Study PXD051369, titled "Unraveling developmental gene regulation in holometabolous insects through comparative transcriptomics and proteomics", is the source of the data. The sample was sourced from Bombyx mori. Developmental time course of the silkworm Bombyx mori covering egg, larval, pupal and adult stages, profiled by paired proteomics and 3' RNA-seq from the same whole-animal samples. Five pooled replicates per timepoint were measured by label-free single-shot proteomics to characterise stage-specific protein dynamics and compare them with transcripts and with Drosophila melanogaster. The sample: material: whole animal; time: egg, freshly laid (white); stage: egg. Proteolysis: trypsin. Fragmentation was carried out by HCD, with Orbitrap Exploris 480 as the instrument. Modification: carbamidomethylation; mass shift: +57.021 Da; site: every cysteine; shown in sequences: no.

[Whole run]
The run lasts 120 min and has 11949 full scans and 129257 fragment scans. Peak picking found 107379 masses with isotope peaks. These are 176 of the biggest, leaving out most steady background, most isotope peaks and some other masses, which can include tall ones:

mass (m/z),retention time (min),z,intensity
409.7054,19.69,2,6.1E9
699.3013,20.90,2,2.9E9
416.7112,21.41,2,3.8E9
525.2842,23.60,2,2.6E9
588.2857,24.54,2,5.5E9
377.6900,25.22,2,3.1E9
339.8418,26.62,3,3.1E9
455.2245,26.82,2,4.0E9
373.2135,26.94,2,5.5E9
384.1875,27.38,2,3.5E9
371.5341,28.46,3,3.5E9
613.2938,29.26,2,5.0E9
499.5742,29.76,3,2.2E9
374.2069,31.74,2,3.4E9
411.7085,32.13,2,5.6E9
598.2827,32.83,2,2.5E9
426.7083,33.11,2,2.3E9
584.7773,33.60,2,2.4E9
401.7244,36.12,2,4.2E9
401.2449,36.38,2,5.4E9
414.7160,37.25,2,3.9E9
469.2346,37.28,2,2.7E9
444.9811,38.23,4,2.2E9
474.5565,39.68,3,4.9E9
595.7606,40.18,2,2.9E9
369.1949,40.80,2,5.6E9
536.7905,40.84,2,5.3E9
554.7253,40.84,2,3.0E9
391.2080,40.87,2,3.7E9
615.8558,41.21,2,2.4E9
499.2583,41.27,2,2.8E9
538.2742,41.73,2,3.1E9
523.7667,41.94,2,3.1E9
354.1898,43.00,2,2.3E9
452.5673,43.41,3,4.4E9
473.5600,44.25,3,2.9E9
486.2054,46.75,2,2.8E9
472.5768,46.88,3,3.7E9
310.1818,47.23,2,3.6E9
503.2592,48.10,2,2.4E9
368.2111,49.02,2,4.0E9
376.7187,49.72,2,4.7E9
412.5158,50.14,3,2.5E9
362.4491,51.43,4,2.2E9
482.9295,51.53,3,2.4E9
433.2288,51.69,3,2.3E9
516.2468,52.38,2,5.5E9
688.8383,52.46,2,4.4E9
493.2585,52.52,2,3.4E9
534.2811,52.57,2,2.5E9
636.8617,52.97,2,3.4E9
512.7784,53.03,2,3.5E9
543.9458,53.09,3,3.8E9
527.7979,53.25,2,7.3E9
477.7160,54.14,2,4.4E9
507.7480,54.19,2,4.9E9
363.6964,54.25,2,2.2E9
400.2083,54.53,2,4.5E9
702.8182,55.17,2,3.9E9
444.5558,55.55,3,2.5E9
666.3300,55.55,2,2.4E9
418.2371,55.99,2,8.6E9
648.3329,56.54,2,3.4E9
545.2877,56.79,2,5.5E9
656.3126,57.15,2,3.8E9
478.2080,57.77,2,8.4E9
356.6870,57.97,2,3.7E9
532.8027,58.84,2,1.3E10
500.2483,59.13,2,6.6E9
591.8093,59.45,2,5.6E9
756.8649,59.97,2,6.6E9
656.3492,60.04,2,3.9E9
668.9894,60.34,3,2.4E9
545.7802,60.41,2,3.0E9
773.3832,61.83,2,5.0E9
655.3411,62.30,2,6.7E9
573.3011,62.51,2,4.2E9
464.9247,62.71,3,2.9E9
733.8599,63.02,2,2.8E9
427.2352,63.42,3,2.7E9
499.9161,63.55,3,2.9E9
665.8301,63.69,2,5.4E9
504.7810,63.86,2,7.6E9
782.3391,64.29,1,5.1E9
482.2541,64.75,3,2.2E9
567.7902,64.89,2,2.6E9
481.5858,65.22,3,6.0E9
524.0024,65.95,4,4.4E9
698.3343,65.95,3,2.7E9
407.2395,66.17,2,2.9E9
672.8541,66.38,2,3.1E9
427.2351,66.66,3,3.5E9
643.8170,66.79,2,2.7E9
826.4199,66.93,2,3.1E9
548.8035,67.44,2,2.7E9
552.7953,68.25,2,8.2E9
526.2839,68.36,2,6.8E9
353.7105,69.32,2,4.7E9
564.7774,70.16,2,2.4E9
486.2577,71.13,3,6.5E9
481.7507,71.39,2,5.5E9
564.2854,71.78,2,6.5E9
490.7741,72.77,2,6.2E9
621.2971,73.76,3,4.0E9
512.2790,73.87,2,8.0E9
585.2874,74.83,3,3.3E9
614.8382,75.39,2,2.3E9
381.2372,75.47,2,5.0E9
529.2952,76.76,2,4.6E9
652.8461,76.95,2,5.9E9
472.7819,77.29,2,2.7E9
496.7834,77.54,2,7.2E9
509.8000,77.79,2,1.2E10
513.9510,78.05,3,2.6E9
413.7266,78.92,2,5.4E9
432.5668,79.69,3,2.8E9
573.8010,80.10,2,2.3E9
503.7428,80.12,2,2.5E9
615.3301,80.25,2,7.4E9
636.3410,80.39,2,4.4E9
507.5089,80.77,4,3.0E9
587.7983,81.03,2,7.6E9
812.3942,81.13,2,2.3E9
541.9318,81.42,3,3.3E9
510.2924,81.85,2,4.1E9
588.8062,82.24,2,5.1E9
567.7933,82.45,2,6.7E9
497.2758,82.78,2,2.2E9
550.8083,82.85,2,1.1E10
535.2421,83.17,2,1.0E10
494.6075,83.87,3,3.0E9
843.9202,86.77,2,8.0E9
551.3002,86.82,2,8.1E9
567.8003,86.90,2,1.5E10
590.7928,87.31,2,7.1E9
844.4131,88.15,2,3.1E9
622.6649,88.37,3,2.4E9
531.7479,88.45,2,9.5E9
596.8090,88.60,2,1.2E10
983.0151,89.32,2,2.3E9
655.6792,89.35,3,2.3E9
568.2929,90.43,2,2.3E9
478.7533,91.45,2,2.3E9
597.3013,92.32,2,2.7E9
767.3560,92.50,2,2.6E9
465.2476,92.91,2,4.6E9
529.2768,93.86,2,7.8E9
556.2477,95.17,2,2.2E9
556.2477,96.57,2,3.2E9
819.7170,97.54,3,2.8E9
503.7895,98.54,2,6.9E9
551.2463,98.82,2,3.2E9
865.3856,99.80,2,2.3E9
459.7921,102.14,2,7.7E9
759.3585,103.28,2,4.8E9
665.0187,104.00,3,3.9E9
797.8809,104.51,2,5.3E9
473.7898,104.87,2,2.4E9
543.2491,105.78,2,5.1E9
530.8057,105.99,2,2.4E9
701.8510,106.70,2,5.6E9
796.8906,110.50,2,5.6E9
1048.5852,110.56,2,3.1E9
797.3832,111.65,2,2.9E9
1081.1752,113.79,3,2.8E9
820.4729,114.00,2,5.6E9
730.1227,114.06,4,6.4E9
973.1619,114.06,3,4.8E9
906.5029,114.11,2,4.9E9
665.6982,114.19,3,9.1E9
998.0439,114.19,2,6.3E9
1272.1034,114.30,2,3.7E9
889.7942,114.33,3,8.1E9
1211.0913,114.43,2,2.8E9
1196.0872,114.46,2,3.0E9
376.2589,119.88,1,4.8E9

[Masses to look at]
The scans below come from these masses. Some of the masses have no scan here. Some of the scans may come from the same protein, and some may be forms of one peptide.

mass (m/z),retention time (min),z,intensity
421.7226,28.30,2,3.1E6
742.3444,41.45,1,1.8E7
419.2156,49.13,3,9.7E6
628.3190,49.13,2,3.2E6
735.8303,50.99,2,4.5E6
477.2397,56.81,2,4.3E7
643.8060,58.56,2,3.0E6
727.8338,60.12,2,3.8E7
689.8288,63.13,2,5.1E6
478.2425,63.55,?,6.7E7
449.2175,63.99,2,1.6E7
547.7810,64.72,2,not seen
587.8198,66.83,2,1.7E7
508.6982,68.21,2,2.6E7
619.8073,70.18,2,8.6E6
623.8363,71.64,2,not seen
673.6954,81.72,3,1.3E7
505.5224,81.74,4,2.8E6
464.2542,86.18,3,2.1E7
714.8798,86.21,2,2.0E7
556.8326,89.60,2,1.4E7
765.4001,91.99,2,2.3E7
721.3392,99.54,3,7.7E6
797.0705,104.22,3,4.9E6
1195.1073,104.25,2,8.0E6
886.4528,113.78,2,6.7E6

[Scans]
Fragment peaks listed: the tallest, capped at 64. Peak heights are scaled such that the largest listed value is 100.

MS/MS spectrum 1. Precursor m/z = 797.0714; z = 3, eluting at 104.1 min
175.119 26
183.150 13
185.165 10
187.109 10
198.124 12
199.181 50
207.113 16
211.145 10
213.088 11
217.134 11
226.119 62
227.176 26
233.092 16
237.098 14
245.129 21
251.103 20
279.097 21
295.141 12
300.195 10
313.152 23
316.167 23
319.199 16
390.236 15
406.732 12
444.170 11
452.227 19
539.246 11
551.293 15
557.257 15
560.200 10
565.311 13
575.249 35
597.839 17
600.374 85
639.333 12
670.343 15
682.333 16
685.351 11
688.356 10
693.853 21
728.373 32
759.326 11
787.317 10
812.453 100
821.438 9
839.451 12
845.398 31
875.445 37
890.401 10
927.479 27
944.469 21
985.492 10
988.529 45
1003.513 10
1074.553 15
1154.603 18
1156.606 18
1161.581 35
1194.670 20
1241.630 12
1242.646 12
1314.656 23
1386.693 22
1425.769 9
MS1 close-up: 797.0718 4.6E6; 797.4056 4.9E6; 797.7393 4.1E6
Proposed sequence: IISESGTPFAPQSFDPDPLATAK 0.90
Fragment matches: [(187.11, "y(4)-NH3++"), (199.18, "a(2)"), (227.18, "b(2)"), (295.14, "int(PQS-H2O)"), (313.15, "int(PQS)"), (316.17, "int(PFA)"), (319.20, "y(3)"), (390.24, "y(4)"), (406.73, "y(8)++"), (575.25, "int(PQSFD)"), (600.37, "y(6)"), (670.34, "b(7)-H2O"), (688.36, "b(7)"), (693.85, "y(13)++"), (812.45, "y(8)"), (927.48, "y(9)"), (985.49, "b(10)-H2O"), (1003.51, "b(10)"), (1074.55, "y(10)"), (1161.58, "y(11)"), (1386.69, "y(13)")]
Likely co-fragmented peptide: YDNDVLFYIYNR/2 at m/z 797.88, with y(1) 175.12, b(2) 279.10, y(3) 452.23, y(4) 565.31, y(5) 728.37, y(6) 875.45, y(7) 988.53

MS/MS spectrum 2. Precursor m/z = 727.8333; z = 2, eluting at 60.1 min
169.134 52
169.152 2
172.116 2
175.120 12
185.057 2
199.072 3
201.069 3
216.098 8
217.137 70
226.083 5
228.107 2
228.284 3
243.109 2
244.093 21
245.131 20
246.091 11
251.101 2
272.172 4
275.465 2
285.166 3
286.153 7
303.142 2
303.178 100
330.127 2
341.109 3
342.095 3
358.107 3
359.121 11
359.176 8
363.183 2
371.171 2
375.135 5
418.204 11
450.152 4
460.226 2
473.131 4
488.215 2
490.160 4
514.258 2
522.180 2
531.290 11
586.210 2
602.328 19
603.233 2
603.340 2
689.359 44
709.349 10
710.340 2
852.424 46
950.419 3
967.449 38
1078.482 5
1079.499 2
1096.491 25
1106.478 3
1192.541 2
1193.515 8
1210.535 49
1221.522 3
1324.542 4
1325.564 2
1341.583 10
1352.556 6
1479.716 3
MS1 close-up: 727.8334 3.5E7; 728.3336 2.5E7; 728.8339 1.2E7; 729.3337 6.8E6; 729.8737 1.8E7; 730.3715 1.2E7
Proposed sequence: IMNEDYSALDQR 0.99
Fragment matches: [(175.12, "y(1)"), (216.10, "int(NE-CO)"), (217.14, "a(2)"), (226.08, "int(NE-H2O)"), (244.09, "int(NE)"), (245.13, "b(2)"), (246.09, "int(MN)"), (251.10, "int(YS)"), (285.17, "y(2)-H2O"), (286.15, "y(2)-NH3"), (303.18, "y(2)"), (341.11, "int(NED-H2O)"), (359.12, "int(NED)"), (359.18, "b(3)"), (375.14, "int(MNE)"), (418.20, "y(3)"), (460.23, "a(4)"), (488.22, "b(4)"), (490.16, "int(MNED)"), (514.26, "y(4)-NH3"), (522.18, "int(NEDY)"), (531.29, "y(4)"), (602.33, "y(5)"), (689.36, "y(6)"), (852.42, "y(7)"), (950.42, "y(8)-NH3"), (967.45, "y(8)"), (1078.48, "y(9)-H2O"), (1096.49, "y(9)"), (1193.52, "y(10)-NH3"), (1210.54, "y(10)"), (1324.54, "y(11)-NH3"), (1341.58, "y(11)")]

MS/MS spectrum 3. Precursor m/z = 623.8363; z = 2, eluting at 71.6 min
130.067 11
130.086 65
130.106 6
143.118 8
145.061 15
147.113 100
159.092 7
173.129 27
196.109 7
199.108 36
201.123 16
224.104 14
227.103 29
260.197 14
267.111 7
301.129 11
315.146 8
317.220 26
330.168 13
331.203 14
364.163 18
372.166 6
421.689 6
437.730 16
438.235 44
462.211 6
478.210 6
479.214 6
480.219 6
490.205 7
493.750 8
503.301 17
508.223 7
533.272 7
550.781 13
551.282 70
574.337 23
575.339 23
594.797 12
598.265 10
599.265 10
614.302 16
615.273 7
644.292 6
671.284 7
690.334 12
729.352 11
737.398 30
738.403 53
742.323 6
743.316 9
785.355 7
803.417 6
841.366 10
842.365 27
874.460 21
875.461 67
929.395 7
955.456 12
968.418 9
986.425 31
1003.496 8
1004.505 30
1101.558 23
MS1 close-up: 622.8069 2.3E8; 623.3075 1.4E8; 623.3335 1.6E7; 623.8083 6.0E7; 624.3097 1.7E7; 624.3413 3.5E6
Proposed sequence: SLELITEEPSK with an M+1 precursor 0.99
Fragment matches: [(130.09, "y(1)-NH3"), (147.11, "y(1)"), (173.13, "a(2)"), (201.12, "b(2)"), (330.17, "b(3)"), (331.20, "y(3)"), (690.33, "y(6)"), (803.42, "y(7)")]

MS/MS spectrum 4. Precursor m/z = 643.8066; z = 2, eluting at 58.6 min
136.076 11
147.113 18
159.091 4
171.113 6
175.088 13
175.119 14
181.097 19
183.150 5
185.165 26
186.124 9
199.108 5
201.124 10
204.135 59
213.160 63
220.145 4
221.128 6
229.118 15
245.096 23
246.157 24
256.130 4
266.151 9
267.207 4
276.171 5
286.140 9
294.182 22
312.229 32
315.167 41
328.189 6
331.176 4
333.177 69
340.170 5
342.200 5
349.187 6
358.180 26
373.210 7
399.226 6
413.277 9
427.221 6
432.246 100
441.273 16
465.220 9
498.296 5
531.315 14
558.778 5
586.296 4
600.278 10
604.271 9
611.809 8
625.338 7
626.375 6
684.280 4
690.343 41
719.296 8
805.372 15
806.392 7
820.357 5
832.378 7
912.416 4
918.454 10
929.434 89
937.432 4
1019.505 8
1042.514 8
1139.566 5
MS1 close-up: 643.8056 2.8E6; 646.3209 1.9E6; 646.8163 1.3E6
Proposed sequence: M[Oxidation]PLPLDENDAR 0.99
Fragment matches: [(175.12, "y(1)"), (181.10, "b(2)-CH4SO"), (245.10, "b(2)"), (246.16, "y(2)"), (294.18, "b(3)-CH4SO"), (340.17, "b(3)-H2O"), (358.18, "b(3)"), (465.22, "y(8)++"), (604.27, "y(5)"), (611.81, "precursor-CH4SO++"), (684.28, "int(PLDEND)"), (719.30, "y(6)"), (832.38, "y(7)"), (912.42, "y(8)-NH3"), (929.43, "y(8)"), (1042.51, "y(9)"), (1139.57, "y(10)")]

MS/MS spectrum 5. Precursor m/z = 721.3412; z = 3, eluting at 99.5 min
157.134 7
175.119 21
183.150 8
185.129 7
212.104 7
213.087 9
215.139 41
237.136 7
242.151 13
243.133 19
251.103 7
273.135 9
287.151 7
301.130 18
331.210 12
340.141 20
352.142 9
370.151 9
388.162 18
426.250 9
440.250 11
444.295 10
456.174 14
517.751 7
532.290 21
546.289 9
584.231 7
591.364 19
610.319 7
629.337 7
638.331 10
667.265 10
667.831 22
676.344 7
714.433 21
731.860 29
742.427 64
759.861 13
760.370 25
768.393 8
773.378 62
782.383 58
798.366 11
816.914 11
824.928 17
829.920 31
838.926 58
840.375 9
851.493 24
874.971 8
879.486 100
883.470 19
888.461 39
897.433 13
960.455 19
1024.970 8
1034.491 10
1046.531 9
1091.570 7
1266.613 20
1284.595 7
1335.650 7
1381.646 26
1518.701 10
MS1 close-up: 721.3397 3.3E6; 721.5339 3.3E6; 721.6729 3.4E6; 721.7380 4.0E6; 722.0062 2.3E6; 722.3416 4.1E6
Proposed sequence: IEGALCHN[Deamidated]GYYYEFLGVR 0.99
Fragment matches: [(175.12, "y(1)"), (215.14, "a(2)"), (242.15, "int(GAL)"), (243.13, "b(2)"), (331.21, "y(3)"), (444.30, "y(4)"), (591.36, "y(5)"), (759.86, "y(12)++"), (883.47, "y(7)"), (960.46, "y(16)++"), (1024.97, "y(17)++"), (1046.53, "y(8)"), (1266.61, "y(10)"), (1381.65, "y(11)"), (1518.70, "y(12)")]

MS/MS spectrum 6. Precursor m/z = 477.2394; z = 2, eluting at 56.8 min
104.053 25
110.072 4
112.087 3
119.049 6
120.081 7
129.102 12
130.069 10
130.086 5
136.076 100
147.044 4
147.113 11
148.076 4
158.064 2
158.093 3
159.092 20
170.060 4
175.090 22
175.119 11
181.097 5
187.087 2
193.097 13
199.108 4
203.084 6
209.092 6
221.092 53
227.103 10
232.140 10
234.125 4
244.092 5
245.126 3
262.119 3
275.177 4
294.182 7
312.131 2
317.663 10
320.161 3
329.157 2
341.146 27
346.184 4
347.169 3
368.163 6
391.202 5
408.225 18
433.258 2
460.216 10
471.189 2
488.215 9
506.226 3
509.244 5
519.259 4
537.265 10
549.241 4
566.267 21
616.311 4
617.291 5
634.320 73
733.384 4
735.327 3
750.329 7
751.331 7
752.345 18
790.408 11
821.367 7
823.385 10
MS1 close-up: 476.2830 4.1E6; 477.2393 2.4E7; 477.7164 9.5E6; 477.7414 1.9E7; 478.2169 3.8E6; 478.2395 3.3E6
Proposed sequence: YGVPENFK 0.99
Fragment matches: [(120.08, "imm F"), (129.10, "y(1)-H2O"), (130.09, "y(1)-NH3"), (136.08, "imm Y"), (147.11, "y(1)"), (193.10, "a(2)"), (199.11, "int(PE-CO)"), (203.08, "b(2)-H2O"), (209.09, "int(PE-H2O)"), (221.09, "b(2)"), (227.10, "int(PE)"), (234.13, "int(NF-CO)"), (244.09, "int(EN)"), (262.12, "int(NF)"), (294.18, "y(2)"), (317.66, "y(5)++"), (320.16, "b(3)"), (341.15, "int(PEN)"), (391.20, "y(3)-NH3"), (408.23, "y(3)"), (488.22, "int(PENF)"), (519.26, "y(4)-H2O"), (537.27, "y(4)"), (616.31, "y(5)-H2O"), (617.29, "y(5)-NH3"), (634.32, "y(5)"), (733.38, "y(6)"), (790.41, "y(7)")]

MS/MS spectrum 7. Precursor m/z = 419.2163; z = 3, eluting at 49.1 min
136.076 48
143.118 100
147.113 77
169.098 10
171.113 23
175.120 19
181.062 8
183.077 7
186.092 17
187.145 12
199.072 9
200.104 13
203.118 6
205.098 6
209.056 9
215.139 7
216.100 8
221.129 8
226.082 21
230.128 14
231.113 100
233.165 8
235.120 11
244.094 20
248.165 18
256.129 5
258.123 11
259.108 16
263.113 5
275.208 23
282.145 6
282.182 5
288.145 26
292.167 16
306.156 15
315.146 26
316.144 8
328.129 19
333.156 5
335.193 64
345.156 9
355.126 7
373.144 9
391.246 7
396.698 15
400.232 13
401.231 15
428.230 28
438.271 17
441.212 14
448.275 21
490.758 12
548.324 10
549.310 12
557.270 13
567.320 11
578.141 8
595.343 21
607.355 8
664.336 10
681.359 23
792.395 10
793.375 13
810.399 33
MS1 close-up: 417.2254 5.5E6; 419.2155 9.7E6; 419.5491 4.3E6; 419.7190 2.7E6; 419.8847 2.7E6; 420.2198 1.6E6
Proposed sequence: QFGLENEYKK 0.99
Fragment matches: [(136.08, "imm Y"), (147.11, "y(1)"), (258.12, "b(2)-H2O"), (259.11, "b(2)-NH3"), (275.21, "y(2)"), (315.15, "b(3)-H2O"), (333.16, "b(3)"), (396.70, "y(6)-H2O++"), (428.23, "b(4)-H2O"), (438.27, "y(3)"), (490.76, "y(8)++"), (549.31, "y(4)-H2O"), (557.27, "b(5)-H2O"), (567.32, "y(4)"), (664.34, "y(5)-NH3"), (681.36, "y(5)"), (792.40, "y(6)-H2O"), (793.38, "y(6)-NH3"), (810.40, "y(6)")]

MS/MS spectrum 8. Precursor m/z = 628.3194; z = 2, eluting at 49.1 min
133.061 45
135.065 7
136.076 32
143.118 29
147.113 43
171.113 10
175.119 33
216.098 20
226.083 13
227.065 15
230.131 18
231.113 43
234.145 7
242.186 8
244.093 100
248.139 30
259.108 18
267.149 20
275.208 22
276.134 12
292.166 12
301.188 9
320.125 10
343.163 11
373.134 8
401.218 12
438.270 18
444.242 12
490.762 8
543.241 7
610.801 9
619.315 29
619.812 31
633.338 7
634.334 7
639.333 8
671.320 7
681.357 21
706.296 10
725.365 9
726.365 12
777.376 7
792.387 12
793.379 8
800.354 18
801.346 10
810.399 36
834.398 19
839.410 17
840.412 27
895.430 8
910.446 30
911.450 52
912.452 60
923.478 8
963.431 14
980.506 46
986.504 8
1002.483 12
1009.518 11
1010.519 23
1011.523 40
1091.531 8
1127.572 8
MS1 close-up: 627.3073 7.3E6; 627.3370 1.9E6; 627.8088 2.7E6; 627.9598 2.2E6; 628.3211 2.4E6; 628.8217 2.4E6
Same neutral mass as scan 7, in a different charge state and at about the same time. The peaks in common include scan 7's y(1), y(2), y(3), y(5) and y(6).
Proposed sequence: QFGLENEYKK 0.99
Fragment matches: [(136.08, "imm Y"), (147.11, "y(1)"), (248.14, "a(2)"), (259.11, "b(2)-NH3"), (275.21, "y(2)"), (276.13, "b(2)"), (373.13, "int(ENE)"), (438.27, "y(3)"), (619.32, "precursor-H2O++"), (619.81, "precursor-NH3++"), (671.32, "b(6)-H2O"), (681.36, "y(5)"), (792.39, "y(6)-H2O"), (793.38, "y(6)-NH3"), (800.35, "b(7)-H2O"), (801.35, "b(7)-NH3"), (810.40, "y(6)"), (923.48, "y(7)"), (980.51, "y(8)"), (1127.57, "y(9)")]

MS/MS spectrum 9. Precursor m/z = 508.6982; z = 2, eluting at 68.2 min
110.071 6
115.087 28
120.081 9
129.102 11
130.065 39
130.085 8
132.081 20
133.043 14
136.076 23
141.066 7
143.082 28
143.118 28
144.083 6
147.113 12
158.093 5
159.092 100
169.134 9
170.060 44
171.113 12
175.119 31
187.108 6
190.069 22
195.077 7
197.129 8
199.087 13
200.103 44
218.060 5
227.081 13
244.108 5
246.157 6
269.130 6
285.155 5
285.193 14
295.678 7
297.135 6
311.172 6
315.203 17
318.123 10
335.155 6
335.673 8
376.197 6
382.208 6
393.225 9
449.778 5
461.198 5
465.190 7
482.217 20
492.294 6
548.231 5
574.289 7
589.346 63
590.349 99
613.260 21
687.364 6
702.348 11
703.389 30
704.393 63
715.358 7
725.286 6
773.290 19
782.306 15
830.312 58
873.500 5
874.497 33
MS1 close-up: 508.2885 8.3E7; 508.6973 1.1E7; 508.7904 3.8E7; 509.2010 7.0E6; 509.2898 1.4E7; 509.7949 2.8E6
Proposed sequence: WGCMFCR 0.99
Fragment matches: [(120.08, "imm F"), (133.04, "imm C(cam)"), (158.09, "y(1)-NH3"), (159.09, "imm W"), (175.12, "y(1)"), (244.11, "b(2)"), (318.12, "y(2)-NH3"), (465.19, "y(3)-NH3"), (482.22, "y(3)"), (613.26, "y(4)"), (773.29, "y(5)"), (830.31, "y(6)")]

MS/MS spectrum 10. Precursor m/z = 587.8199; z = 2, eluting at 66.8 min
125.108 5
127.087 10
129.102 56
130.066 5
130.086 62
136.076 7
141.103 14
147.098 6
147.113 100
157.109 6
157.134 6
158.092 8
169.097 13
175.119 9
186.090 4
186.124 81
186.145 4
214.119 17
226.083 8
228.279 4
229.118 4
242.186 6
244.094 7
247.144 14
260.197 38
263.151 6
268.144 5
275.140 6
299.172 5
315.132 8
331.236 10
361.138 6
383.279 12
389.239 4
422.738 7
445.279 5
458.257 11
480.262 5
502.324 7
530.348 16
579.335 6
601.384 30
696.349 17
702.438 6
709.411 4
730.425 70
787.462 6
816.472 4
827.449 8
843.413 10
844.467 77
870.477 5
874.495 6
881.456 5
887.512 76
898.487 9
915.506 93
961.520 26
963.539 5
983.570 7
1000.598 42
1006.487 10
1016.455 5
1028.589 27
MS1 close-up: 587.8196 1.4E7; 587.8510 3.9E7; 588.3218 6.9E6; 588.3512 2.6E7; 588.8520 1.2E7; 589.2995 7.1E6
Proposed sequence: NVSSGEVLELK 0.99
Fragment matches: [(129.10, "y(1)-H2O"), (130.09, "y(1)-NH3"), (147.11, "y(1)"), (186.12, "a(2)"), (214.12, "b(2)"), (242.19, "y(2)-H2O"), (260.20, "y(2)"), (361.14, "int(SSGE)"), (389.24, "y(3)"), (502.32, "y(4)"), (787.46, "y(7)"), (874.50, "y(8)"), (961.52, "y(9)")]

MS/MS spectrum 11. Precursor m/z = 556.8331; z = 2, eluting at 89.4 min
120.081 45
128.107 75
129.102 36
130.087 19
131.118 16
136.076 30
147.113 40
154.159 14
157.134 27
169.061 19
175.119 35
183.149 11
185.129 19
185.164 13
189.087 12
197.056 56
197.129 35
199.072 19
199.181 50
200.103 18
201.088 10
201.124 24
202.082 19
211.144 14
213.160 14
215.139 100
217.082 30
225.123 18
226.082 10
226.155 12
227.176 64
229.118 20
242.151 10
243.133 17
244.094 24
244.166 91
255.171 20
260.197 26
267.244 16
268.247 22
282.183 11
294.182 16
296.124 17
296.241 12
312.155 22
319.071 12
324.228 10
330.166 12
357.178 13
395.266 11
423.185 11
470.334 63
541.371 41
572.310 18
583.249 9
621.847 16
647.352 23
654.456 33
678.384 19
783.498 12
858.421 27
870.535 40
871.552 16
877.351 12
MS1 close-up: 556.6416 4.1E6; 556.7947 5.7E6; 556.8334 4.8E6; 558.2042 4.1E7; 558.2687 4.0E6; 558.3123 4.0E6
Proposed sequence: ELSEIAPILK 0.99
Fragment matches: [(129.10, "y(1)-H2O"), (130.09, "y(1)-NH3"), (147.11, "y(1)"), (215.14, "a(2)"), (225.12, "b(2)-H2O"), (243.13, "b(2)"), (260.20, "y(2)"), (282.18, "int(IAP)"), (312.16, "b(3)-H2O"), (324.23, "int(PIL)"), (330.17, "b(3)"), (395.27, "int(IAPI)"), (470.33, "y(4)"), (541.37, "y(5)"), (654.46, "y(6)"), (783.50, "y(7)"), (870.54, "y(8)")]

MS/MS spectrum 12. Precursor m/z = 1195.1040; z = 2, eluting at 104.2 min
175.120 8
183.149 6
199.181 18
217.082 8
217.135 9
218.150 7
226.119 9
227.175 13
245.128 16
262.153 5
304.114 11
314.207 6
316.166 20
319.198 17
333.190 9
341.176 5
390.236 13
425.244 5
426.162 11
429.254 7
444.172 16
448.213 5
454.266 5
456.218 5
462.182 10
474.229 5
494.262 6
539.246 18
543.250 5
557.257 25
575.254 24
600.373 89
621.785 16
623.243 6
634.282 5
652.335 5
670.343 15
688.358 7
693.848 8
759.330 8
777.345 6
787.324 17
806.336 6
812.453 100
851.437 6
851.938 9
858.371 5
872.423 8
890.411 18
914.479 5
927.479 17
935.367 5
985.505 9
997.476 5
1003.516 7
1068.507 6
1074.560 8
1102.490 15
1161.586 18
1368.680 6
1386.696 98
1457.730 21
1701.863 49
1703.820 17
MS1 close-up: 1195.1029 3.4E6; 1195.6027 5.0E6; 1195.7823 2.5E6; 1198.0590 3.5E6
Same neutral mass as scan 1, at another charge and at about the same time. Recurring here: scan 1's y(4), y(6), y(8), y(9), y(10), y(11), y(13) and y(13)++.
Proposed sequence: IISESGTPFAPQSFDPDPLATAK 0.99
Fragment matches: [(199.18, "a(2)"), (217.08, "int(SE)"), (217.14, "int(PF-CO)"), (218.15, "y(2)"), (226.12, "int(PQ)"), (227.18, "b(2)"), (245.13, "int(PF)"), (304.11, "int(SES)"), (314.21, "b(3)"), (316.17, "int(PFA)"), (319.20, "y(3)"), (390.24, "y(4)"), (425.24, "b(4)-H2O"), (454.27, "int(PLATA)"), (494.26, "int(PDPLA)"), (600.37, "y(6)"), (670.34, "b(7)-H2O"), (688.36, "b(7)"), (693.85, "y(13)++"), (812.45, "y(8)"), (851.44, "y(16)++"), (851.94, "y(16)++ 13C"), (927.48, "y(9)"), (985.51, "b(10)-H2O"), (1003.52, "b(10)"), (1074.56, "y(10)"), (1161.59, "y(11)"), (1368.68, "y(13)-H2O"), (1386.70, "y(13)"), (1457.73, "y(14)"), (1701.86, "y(16)")]

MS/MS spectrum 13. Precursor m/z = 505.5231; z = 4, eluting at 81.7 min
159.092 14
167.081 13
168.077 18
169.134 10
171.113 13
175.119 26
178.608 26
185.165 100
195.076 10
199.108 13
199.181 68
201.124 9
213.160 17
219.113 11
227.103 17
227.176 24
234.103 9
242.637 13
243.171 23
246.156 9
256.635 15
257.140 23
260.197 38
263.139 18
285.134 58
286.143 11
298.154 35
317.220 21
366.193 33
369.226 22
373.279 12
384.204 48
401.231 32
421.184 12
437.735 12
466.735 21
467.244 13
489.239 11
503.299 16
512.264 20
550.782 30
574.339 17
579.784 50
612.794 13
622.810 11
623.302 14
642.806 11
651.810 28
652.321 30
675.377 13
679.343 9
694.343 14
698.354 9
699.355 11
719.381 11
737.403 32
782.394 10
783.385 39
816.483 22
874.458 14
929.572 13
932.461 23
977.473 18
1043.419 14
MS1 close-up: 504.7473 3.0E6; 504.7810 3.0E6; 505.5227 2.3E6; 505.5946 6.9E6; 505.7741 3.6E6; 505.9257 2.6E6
Proposed sequence: HFVQTGPADHLSNLEILK 0.90
Fragment matches: [(243.17, "y(2)-NH3"), (256.64, "b(4)++"), (257.14, "a(2)"), (260.20, "y(2)"), (285.13, "b(2)"), (298.15, "b(5)-H2O++"), (366.19, "b(3)-H2O"), (373.28, "y(3)"), (384.20, "b(3)"), (421.18, "int(PADH)"), (512.26, "b(4)"), (652.32, "b(6)-H2O"), (675.38, "y(12)++"), (816.48, "y(7)"), (929.57, "y(8)")]

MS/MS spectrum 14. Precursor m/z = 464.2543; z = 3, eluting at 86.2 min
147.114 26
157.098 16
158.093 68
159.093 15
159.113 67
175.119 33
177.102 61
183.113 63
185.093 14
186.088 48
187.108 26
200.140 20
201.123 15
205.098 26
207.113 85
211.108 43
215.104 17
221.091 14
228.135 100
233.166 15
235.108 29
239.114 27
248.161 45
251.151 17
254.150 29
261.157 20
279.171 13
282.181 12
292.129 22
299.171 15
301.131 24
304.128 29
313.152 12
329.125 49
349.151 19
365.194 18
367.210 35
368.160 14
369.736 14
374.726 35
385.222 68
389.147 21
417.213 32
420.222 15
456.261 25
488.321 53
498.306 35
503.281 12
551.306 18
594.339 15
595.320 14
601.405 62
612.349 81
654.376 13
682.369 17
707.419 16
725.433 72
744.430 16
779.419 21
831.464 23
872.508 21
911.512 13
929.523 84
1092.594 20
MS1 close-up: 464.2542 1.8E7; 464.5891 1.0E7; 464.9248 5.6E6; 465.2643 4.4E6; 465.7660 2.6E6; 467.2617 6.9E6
Proposed sequence: LNAYGFLNLHTK 0.99
Fragment matches: [(147.11, "y(1)"), (200.14, "a(2)"), (211.11, "b(2)-NH3"), (228.14, "b(2)"), (248.16, "y(2)"), (292.13, "int(AYG)"), (299.17, "b(3)"), (349.15, "int(NAY)"), (365.19, "int(NLH)"), (367.21, "y(3)-H2O"), (368.16, "int(YGF)"), (385.22, "y(3)"), (456.26, "y(8)-H2O++"), (498.31, "y(4)"), (594.34, "y(5)-H2O"), (595.32, "y(5)-NH3"), (612.35, "y(5)"), (707.42, "y(6)-H2O"), (725.43, "y(6)"), (779.42, "b(7)"), (872.51, "y(7)"), (911.51, "y(8)-H2O"), (929.52, "y(8)"), (1092.59, "y(9)")]

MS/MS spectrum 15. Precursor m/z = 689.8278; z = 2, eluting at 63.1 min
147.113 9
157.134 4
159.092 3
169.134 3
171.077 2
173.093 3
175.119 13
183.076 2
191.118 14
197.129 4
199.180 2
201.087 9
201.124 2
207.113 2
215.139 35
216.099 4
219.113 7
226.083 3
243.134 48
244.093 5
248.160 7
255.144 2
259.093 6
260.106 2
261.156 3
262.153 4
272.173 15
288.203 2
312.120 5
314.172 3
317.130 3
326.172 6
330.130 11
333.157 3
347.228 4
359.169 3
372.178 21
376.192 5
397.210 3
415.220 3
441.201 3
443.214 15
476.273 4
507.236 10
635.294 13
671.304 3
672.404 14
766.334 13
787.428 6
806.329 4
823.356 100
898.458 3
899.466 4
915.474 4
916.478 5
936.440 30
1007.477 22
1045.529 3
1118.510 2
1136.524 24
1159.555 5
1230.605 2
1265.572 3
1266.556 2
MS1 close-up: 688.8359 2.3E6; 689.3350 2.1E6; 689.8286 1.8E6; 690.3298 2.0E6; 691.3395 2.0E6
Proposed sequence: LEEAIGMQMNSR 0.99
Fragment matches: [(173.09, "int(EA-CO)"), (175.12, "y(1)"), (183.08, "int(EA-H2O)"), (201.09, "int(EA)"), (215.14, "a(2)"), (243.13, "b(2)"), (259.09, "int(EE)"), (260.11, "int(MQ)"), (262.15, "y(2)"), (312.12, "int(EEA-H2O)"), (314.17, "int(EAI)"), (317.13, "int(GMQ)"), (330.13, "int(EEA)"), (359.17, "y(3)-NH3"), (372.18, "b(3)"), (376.19, "y(3)"), (415.22, "a(4)"), (443.21, "b(4)"), (507.24, "y(4)"), (635.29, "y(5)"), (766.33, "y(6)"), (806.33, "y(7)-NH3"), (823.36, "y(7)"), (936.44, "y(8)"), (1007.48, "y(9)"), (1118.51, "y(10)-H2O"), (1136.52, "y(10)"), (1265.57, "y(11)")]
Likely co-fragmented peptide: FANEQDPVEVTK/2 at m/z 688.84, with y(1) 147.11, b(2) 219.11, y(2) 248.16, b(3) 333.16, y(3) 347.23, y(4) 476.27, y(8) 915.47

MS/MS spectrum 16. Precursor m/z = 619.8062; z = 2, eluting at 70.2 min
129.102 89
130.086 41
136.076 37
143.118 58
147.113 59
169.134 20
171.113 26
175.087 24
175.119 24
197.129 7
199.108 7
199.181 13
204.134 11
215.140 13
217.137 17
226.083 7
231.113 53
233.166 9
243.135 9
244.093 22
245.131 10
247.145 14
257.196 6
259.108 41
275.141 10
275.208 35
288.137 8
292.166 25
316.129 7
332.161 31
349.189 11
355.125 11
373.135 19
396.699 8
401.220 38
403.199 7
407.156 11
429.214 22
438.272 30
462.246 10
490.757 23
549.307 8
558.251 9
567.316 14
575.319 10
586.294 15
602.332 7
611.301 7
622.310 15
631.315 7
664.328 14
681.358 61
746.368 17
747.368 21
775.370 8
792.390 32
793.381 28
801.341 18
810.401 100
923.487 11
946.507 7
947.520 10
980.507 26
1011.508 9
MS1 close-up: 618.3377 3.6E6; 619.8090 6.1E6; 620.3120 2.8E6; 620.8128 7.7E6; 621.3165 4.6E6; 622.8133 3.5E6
Compared with scan 8, this peptide measures about 17.03 Da lighter. Shared peaks include that scan's y(1), y(2), y(3), y(5), y(6), y(7) and y(8). Moved by the same mass: that scan's b(2) to 259.11.
Proposed sequence: [Gln->pyro-Glu]-QFGLENEYKK 0.99
Fragment matches: [(129.10, "y(1)-H2O"), (130.09, "y(1)-NH3"), (136.08, "imm Y"), (143.12, "int(GL-CO)"), (147.11, "y(1)"), (171.11, "int(GL)"), (215.14, "int(LE-CO)"), (226.08, "int(EN-H2O)"), (231.11, "a(2)"), (243.14, "int(LE)"), (244.09, "int(EN)"), (257.20, "y(2)-H2O"), (259.11, "b(2)"), (275.21, "y(2)"), (288.14, "a(3)"), (292.17, "int(YK)"), (316.13, "b(3)"), (355.13, "int(ENE-H2O)"), (373.14, "int(ENE)"), (396.70, "y(6)-H2O++"), (401.22, "a(4)"), (407.16, "int(NEY)"), (429.21, "b(4)"), (438.27, "y(3)"), (462.25, "y(7)++"), (490.76, "y(8)++"), (549.31, "y(4)-H2O"), (558.25, "b(5)"), (567.32, "y(4)"), (664.33, "y(5)-NH3"), (681.36, "y(5)"), (792.39, "y(6)-H2O"), (793.38, "y(6)-NH3"), (801.34, "b(7)"), (810.40, "y(6)"), (923.49, "y(7)"), (980.51, "y(8)")]

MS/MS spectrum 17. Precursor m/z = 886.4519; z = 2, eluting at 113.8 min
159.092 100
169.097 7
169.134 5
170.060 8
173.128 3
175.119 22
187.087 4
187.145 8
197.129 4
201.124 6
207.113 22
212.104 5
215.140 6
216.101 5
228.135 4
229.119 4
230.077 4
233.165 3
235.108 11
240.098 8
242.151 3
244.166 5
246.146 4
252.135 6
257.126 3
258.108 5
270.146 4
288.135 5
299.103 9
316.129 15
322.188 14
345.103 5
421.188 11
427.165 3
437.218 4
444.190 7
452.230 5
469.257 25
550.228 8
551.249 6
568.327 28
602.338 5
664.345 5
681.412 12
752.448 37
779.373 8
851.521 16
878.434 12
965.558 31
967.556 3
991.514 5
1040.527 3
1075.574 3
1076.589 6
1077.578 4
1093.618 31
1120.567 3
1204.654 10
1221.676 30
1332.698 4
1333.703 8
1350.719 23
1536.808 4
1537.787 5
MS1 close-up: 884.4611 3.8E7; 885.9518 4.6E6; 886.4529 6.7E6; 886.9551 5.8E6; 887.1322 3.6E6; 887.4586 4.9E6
Proposed sequence: SFWEQQNVAIVFFR with an M+1 precursor 0.99
Fragment matches: [(159.09, "imm W"), (175.12, "y(1)"), (207.11, "a(2)"), (235.11, "b(2)"), (240.10, "int(EQ-H2O)"), (257.13, "int(QQ)"), (258.11, "int(EQ)"), (288.14, "int(WE-CO)"), (316.13, "int(WE)"), (322.19, "y(2)"), (421.19, "b(3)"), (444.19, "int(WEQ)"), (452.23, "y(3)-NH3"), (469.26, "y(3)"), (550.23, "b(4)"), (568.33, "y(4)"), (681.41, "y(5)"), (752.45, "y(6)"), (851.52, "y(7)"), (965.56, "y(8)"), (1076.59, "y(9)-NH3"), (1093.62, "y(9)"), (1204.65, "y(10)-NH3"), (1221.68, "y(10)"), (1332.70, "y(11)-H2O"), (1333.70, "y(11)-NH3"), (1350.72, "y(11)"), (1536.81, "y(12)")]

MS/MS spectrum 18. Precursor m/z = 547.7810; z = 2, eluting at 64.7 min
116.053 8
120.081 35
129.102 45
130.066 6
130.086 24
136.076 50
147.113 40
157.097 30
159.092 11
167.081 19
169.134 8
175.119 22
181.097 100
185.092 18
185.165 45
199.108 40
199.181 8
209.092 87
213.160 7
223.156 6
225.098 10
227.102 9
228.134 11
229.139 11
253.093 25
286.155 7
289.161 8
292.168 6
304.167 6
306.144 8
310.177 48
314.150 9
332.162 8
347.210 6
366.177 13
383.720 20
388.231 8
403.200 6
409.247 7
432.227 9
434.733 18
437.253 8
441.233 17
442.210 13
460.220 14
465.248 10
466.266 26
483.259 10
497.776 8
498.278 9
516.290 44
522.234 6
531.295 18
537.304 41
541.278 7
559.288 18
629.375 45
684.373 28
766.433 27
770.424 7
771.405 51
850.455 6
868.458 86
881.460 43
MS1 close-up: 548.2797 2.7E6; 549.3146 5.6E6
Proposed sequence: EPPSFAGVYK 0.99
Fragment matches: [(120.08, "imm F"), (129.10, "y(1)-H2O"), (130.09, "y(1)-NH3"), (136.08, "imm Y"), (147.11, "y(1)"), (157.10, "int(GV)"), (167.08, "int(PS-H2O)"), (185.09, "int(PS)"), (199.11, "a(2)"), (209.09, "b(2)-H2O"), (227.10, "b(2)"), (228.13, "int(AGV)"), (292.17, "y(2)-H2O"), (306.14, "b(3)-H2O"), (310.18, "y(2)"), (314.15, "int(PSF-H2O)"), (332.16, "int(PSF)"), (403.20, "int(PSFA)"), (409.25, "y(3)"), (434.73, "y(8)++"), (460.22, "int(PSFAG)"), (466.27, "y(4)"), (483.26, "y(9)++"), (537.30, "y(5)"), (559.29, "int(PSFAGV)"), (684.37, "y(6)"), (771.41, "y(7)"), (850.46, "y(8)-H2O"), (868.46, "y(8)")]

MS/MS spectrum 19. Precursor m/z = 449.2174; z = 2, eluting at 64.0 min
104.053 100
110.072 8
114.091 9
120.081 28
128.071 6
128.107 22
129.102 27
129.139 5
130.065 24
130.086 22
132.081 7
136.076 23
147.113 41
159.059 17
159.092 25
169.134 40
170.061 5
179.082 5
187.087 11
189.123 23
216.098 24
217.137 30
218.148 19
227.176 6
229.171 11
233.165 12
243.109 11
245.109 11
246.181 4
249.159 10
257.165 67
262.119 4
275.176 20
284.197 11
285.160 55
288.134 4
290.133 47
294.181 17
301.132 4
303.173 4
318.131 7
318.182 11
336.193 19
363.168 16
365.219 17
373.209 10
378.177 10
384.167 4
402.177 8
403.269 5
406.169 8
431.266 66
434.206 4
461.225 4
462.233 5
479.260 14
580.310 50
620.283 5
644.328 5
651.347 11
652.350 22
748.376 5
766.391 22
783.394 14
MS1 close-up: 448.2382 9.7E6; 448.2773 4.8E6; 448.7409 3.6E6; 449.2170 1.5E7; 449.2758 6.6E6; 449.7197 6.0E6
Proposed sequence: MWTNFAK 0.99
Fragment matches: [(104.05, "imm M"), (120.08, "imm F"), (129.10, "y(1)-H2O"), (130.09, "y(1)-NH3"), (147.11, "y(1)"), (159.09, "imm W"), (218.15, "y(2)"), (290.13, "a(2)"), (318.13, "b(2)"), (363.17, "int(TNF)"), (365.22, "y(3)"), (384.17, "int(WTN-H2O)"), (402.18, "int(WTN)"), (434.21, "int(TNFA)"), (462.23, "y(4)-NH3"), (479.26, "y(4)"), (580.31, "y(5)"), (748.38, "y(6)-H2O"), (766.39, "y(6)")]

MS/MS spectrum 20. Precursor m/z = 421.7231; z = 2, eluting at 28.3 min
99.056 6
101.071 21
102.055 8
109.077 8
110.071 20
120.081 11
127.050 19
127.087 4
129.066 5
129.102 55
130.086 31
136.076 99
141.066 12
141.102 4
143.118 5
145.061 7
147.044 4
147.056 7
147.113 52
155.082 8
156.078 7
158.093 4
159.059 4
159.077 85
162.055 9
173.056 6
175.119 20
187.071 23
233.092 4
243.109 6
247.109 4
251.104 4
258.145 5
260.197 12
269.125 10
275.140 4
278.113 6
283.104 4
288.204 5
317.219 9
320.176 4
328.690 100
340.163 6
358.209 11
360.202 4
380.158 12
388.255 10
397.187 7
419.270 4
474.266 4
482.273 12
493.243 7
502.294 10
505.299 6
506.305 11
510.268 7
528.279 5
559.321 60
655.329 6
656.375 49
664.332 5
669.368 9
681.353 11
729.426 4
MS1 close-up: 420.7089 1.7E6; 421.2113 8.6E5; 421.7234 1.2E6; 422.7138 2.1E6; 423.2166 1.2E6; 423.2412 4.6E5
Proposed sequence: DAPGNAGLK 0.98
Fragment matches: [(101.07, "int(AG-CO)"), (127.09, "int(PG-CO)"), (129.07, "int(AG)"), (129.10, "y(1)-H2O"), (130.09, "y(1)-NH3"), (147.11, "y(1)"), (155.08, "int(PG)"), (159.08, "a(2)"), (187.07, "b(2)"), (243.11, "int(GNA)"), (260.20, "y(2)"), (269.13, "int(PGN)"), (317.22, "y(3)"), (320.18, "y(7)-NH3++"), (328.69, "y(7)++"), (340.16, "int(APGN)"), (388.26, "y(4)"), (502.29, "y(5)"), (510.27, "int(PGNAGL)"), (559.32, "y(6)"), (656.38, "y(7)")]

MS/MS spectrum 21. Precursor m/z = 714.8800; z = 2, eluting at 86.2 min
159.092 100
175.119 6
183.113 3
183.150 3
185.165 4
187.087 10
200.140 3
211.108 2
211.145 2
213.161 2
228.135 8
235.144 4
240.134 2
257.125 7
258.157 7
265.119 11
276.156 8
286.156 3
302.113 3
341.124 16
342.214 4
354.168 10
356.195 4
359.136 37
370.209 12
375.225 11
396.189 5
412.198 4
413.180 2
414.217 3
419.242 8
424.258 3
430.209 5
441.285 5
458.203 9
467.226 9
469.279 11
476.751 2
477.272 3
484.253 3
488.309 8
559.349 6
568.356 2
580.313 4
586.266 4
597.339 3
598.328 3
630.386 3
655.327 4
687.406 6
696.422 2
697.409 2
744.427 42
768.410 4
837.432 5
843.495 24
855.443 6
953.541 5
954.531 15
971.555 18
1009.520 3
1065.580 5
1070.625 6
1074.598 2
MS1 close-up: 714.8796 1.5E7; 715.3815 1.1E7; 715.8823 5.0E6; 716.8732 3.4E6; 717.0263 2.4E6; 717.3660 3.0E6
Proposed sequence: GDWVQVGGAALVEK 0.99
Fragment matches: [(159.09, "imm W"), (185.17, "int(LV-CO)"), (200.14, "int(VQ-CO)"), (213.16, "int(LV)"), (228.14, "int(VQ)"), (257.13, "int(GGAA)"), (276.16, "y(2)"), (286.16, "int(WV)"), (302.11, "int(DW)"), (341.12, "b(3)-H2O"), (359.14, "b(3)"), (375.23, "y(3)"), (414.22, "int(WVQ)"), (430.21, "a(4)"), (458.20, "b(4)"), (477.27, "y(10)-H2O++"), (488.31, "y(4)"), (559.35, "y(5)"), (586.27, "b(5)"), (630.39, "y(6)"), (687.41, "y(7)"), (744.43, "y(8)"), (843.50, "y(9)"), (953.54, "y(10)-H2O"), (954.53, "y(10)-NH3"), (971.56, "y(10)"), (1070.63, "y(11)")]

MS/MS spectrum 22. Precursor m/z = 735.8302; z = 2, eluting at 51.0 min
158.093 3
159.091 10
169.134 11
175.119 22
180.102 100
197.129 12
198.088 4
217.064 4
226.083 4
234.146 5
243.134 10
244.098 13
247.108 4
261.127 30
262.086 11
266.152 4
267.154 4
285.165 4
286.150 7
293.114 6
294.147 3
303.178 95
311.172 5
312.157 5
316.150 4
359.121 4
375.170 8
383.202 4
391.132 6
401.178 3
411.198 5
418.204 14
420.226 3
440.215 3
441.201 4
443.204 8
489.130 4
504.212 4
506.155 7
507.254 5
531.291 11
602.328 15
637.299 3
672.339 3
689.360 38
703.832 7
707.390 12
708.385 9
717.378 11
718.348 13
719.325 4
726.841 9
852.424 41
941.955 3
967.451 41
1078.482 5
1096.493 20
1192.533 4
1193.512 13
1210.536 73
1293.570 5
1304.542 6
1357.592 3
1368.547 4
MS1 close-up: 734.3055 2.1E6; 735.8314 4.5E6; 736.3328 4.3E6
Relative to scan 2, this peptide measures about 15.99 Da heavier. Shared peaks include scan 2's y(3), y(4), y(5), y(6), y(7), y(8), y(9) and y(10). Shifted by that mass: scan 2's b(2) to 261.13, b(3) to 375.17, b(4) to 504.21.
Proposed sequence: IM[Oxidation]NEDYSALDQR 0.99
Fragment matches: [(158.09, "y(1)-NH3"), (175.12, "y(1)"), (197.13, "b(2)-CH4SO"), (261.13, "b(2)"), (262.09, "int(M[Oxidation]N)"), (285.17, "y(2)-H2O"), (286.15, "y(2)-NH3"), (303.18, "y(2)"), (311.17, "b(3)-CH4SO"), (359.12, "int(NED)"), (375.17, "b(3)"), (391.13, "int(M[Oxidation]NE)"), (401.18, "y(3)-NH3"), (418.20, "y(3)"), (440.22, "b(4)-CH4SO"), (504.21, "b(4)"), (506.16, "int(M[Oxidation]NED)"), (531.29, "y(4)"), (602.33, "y(5)"), (672.34, "y(6)-NH3"), (689.36, "y(6)"), (703.83, "precursor-CH4SO++"), (852.42, "y(7)"), (967.45, "y(8)"), (1078.48, "y(9)-H2O"), (1096.49, "y(9)"), (1192.53, "y(10)-H2O"), (1193.51, "y(10)-NH3"), (1210.54, "y(10)"), (1293.57, "y(11)-CH4SO")]

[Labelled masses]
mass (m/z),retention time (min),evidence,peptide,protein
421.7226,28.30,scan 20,DAPGNAGLK,Carboxylesterase type B domain-containing protein (A0A8R2ALI7)
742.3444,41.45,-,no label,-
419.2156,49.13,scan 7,QFGLENEYKK,Prostamide/prostaglandin F synthase (A0A8R2HLT8)
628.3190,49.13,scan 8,QFGLENEYKK,Prostamide/prostaglandin F synthase (A0A8R2HLT8)
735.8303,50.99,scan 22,IM[Oxidation]NEDYSALDQR,Carboxylesterase type B domain-containing protein (A0A8R2ALI7)
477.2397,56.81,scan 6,YGVPENFK,Carboxylesterase type B domain-containing protein (A0A8R2ALI7)
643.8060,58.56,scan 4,M[Oxidation]PLPLDENDAR,Carboxylesterase type B domain-containing protein (A0A8R2ALI7)
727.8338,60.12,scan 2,IMNEDYSALDQR,Carboxylesterase type B domain-containing protein (A0A8R2ALI7)
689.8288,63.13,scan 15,LEEAIGMQMNSR,Carboxylesterase type B domain-containing protein (A0A8R2ALI7)
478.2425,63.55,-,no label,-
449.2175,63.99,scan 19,MWTNFAK,Carboxylesterase type B domain-containing protein (A0A8R2ALI7)
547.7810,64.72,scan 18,EPPSFAGVYK,Carboxylesterase type B domain-containing protein (A0A8R2ALI7)
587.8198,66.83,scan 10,NVSSGEVLELK,Prostamide/prostaglandin F synthase (A0A8R2HLT8)
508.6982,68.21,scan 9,WGCMFCR,Prostamide/prostaglandin F synthase (A0A8R2HLT8)
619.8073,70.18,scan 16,[Gln->pyro-Glu]-QFGLENEYKK,Prostamide/prostaglandin F synthase (A0A8R2HLT8)
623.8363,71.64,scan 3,SLELITEEPSK with an M+1 precursor,Carboxylesterase type B domain-containing protein (A0A8R2ALI7)
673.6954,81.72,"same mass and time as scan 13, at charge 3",HFVQTGPADHLSNLEILK,Prostamide/prostaglandin F synthase (A0A8R2HLT8)
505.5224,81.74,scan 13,HFVQTGPADHLSNLEILK,Prostamide/prostaglandin F synthase (A0A8R2HLT8)
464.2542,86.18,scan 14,LNAYGFLNLHTK,Carboxylesterase type B domain-containing protein (A0A8R2ALI7)
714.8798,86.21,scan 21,GDWVQVGGAALVEK,Prostamide/prostaglandin F synthase (A0A8R2HLT8)
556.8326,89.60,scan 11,ELSEIAPILK,Prostamide/prostaglandin F synthase (A0A8R2HLT8)
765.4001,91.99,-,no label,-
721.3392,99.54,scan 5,IEGALCHN[Deamidated]GYYYEFLGVR,Carboxylesterase type B domain-containing protein (A0A8R2ALI7)
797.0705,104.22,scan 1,IISESGTPFAPQSFDPDPLATAK,Carboxylesterase type B domain-containing protein (A0A8R2ALI7)
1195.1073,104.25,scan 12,IISESGTPFAPQSFDPDPLATAK,Carboxylesterase type B domain-containing protein (A0A8R2ALI7)
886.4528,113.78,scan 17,SFWEQQNVAIVFFR with an M+1 precursor,Prostamide/prostaglandin F synthase (A0A8R2HLT8)

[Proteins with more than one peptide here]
- Scans 1, 2, 3, 4, 5, 6, 12, 14, 15, 18, 19, 20 and 22: 11 peptides of Carboxylesterase type B domain-containing protein (A0A8R2ALI7). These scans cover residues 32-57, 61-70, 152-172, 223-245, 250-260, 273-284, 346-357, 459-469 and 477-483 of its 535 residues.
- Scans 7, 8, 9, 10, 11, 13, 16, 17 and 21: 7 peptides of Prostamide/prostaglandin F synthase (A0A8R2HLT8). These scans cover residues 15-39, 41-47, 52-61, 139-152 and 159-186 of its 206 residues.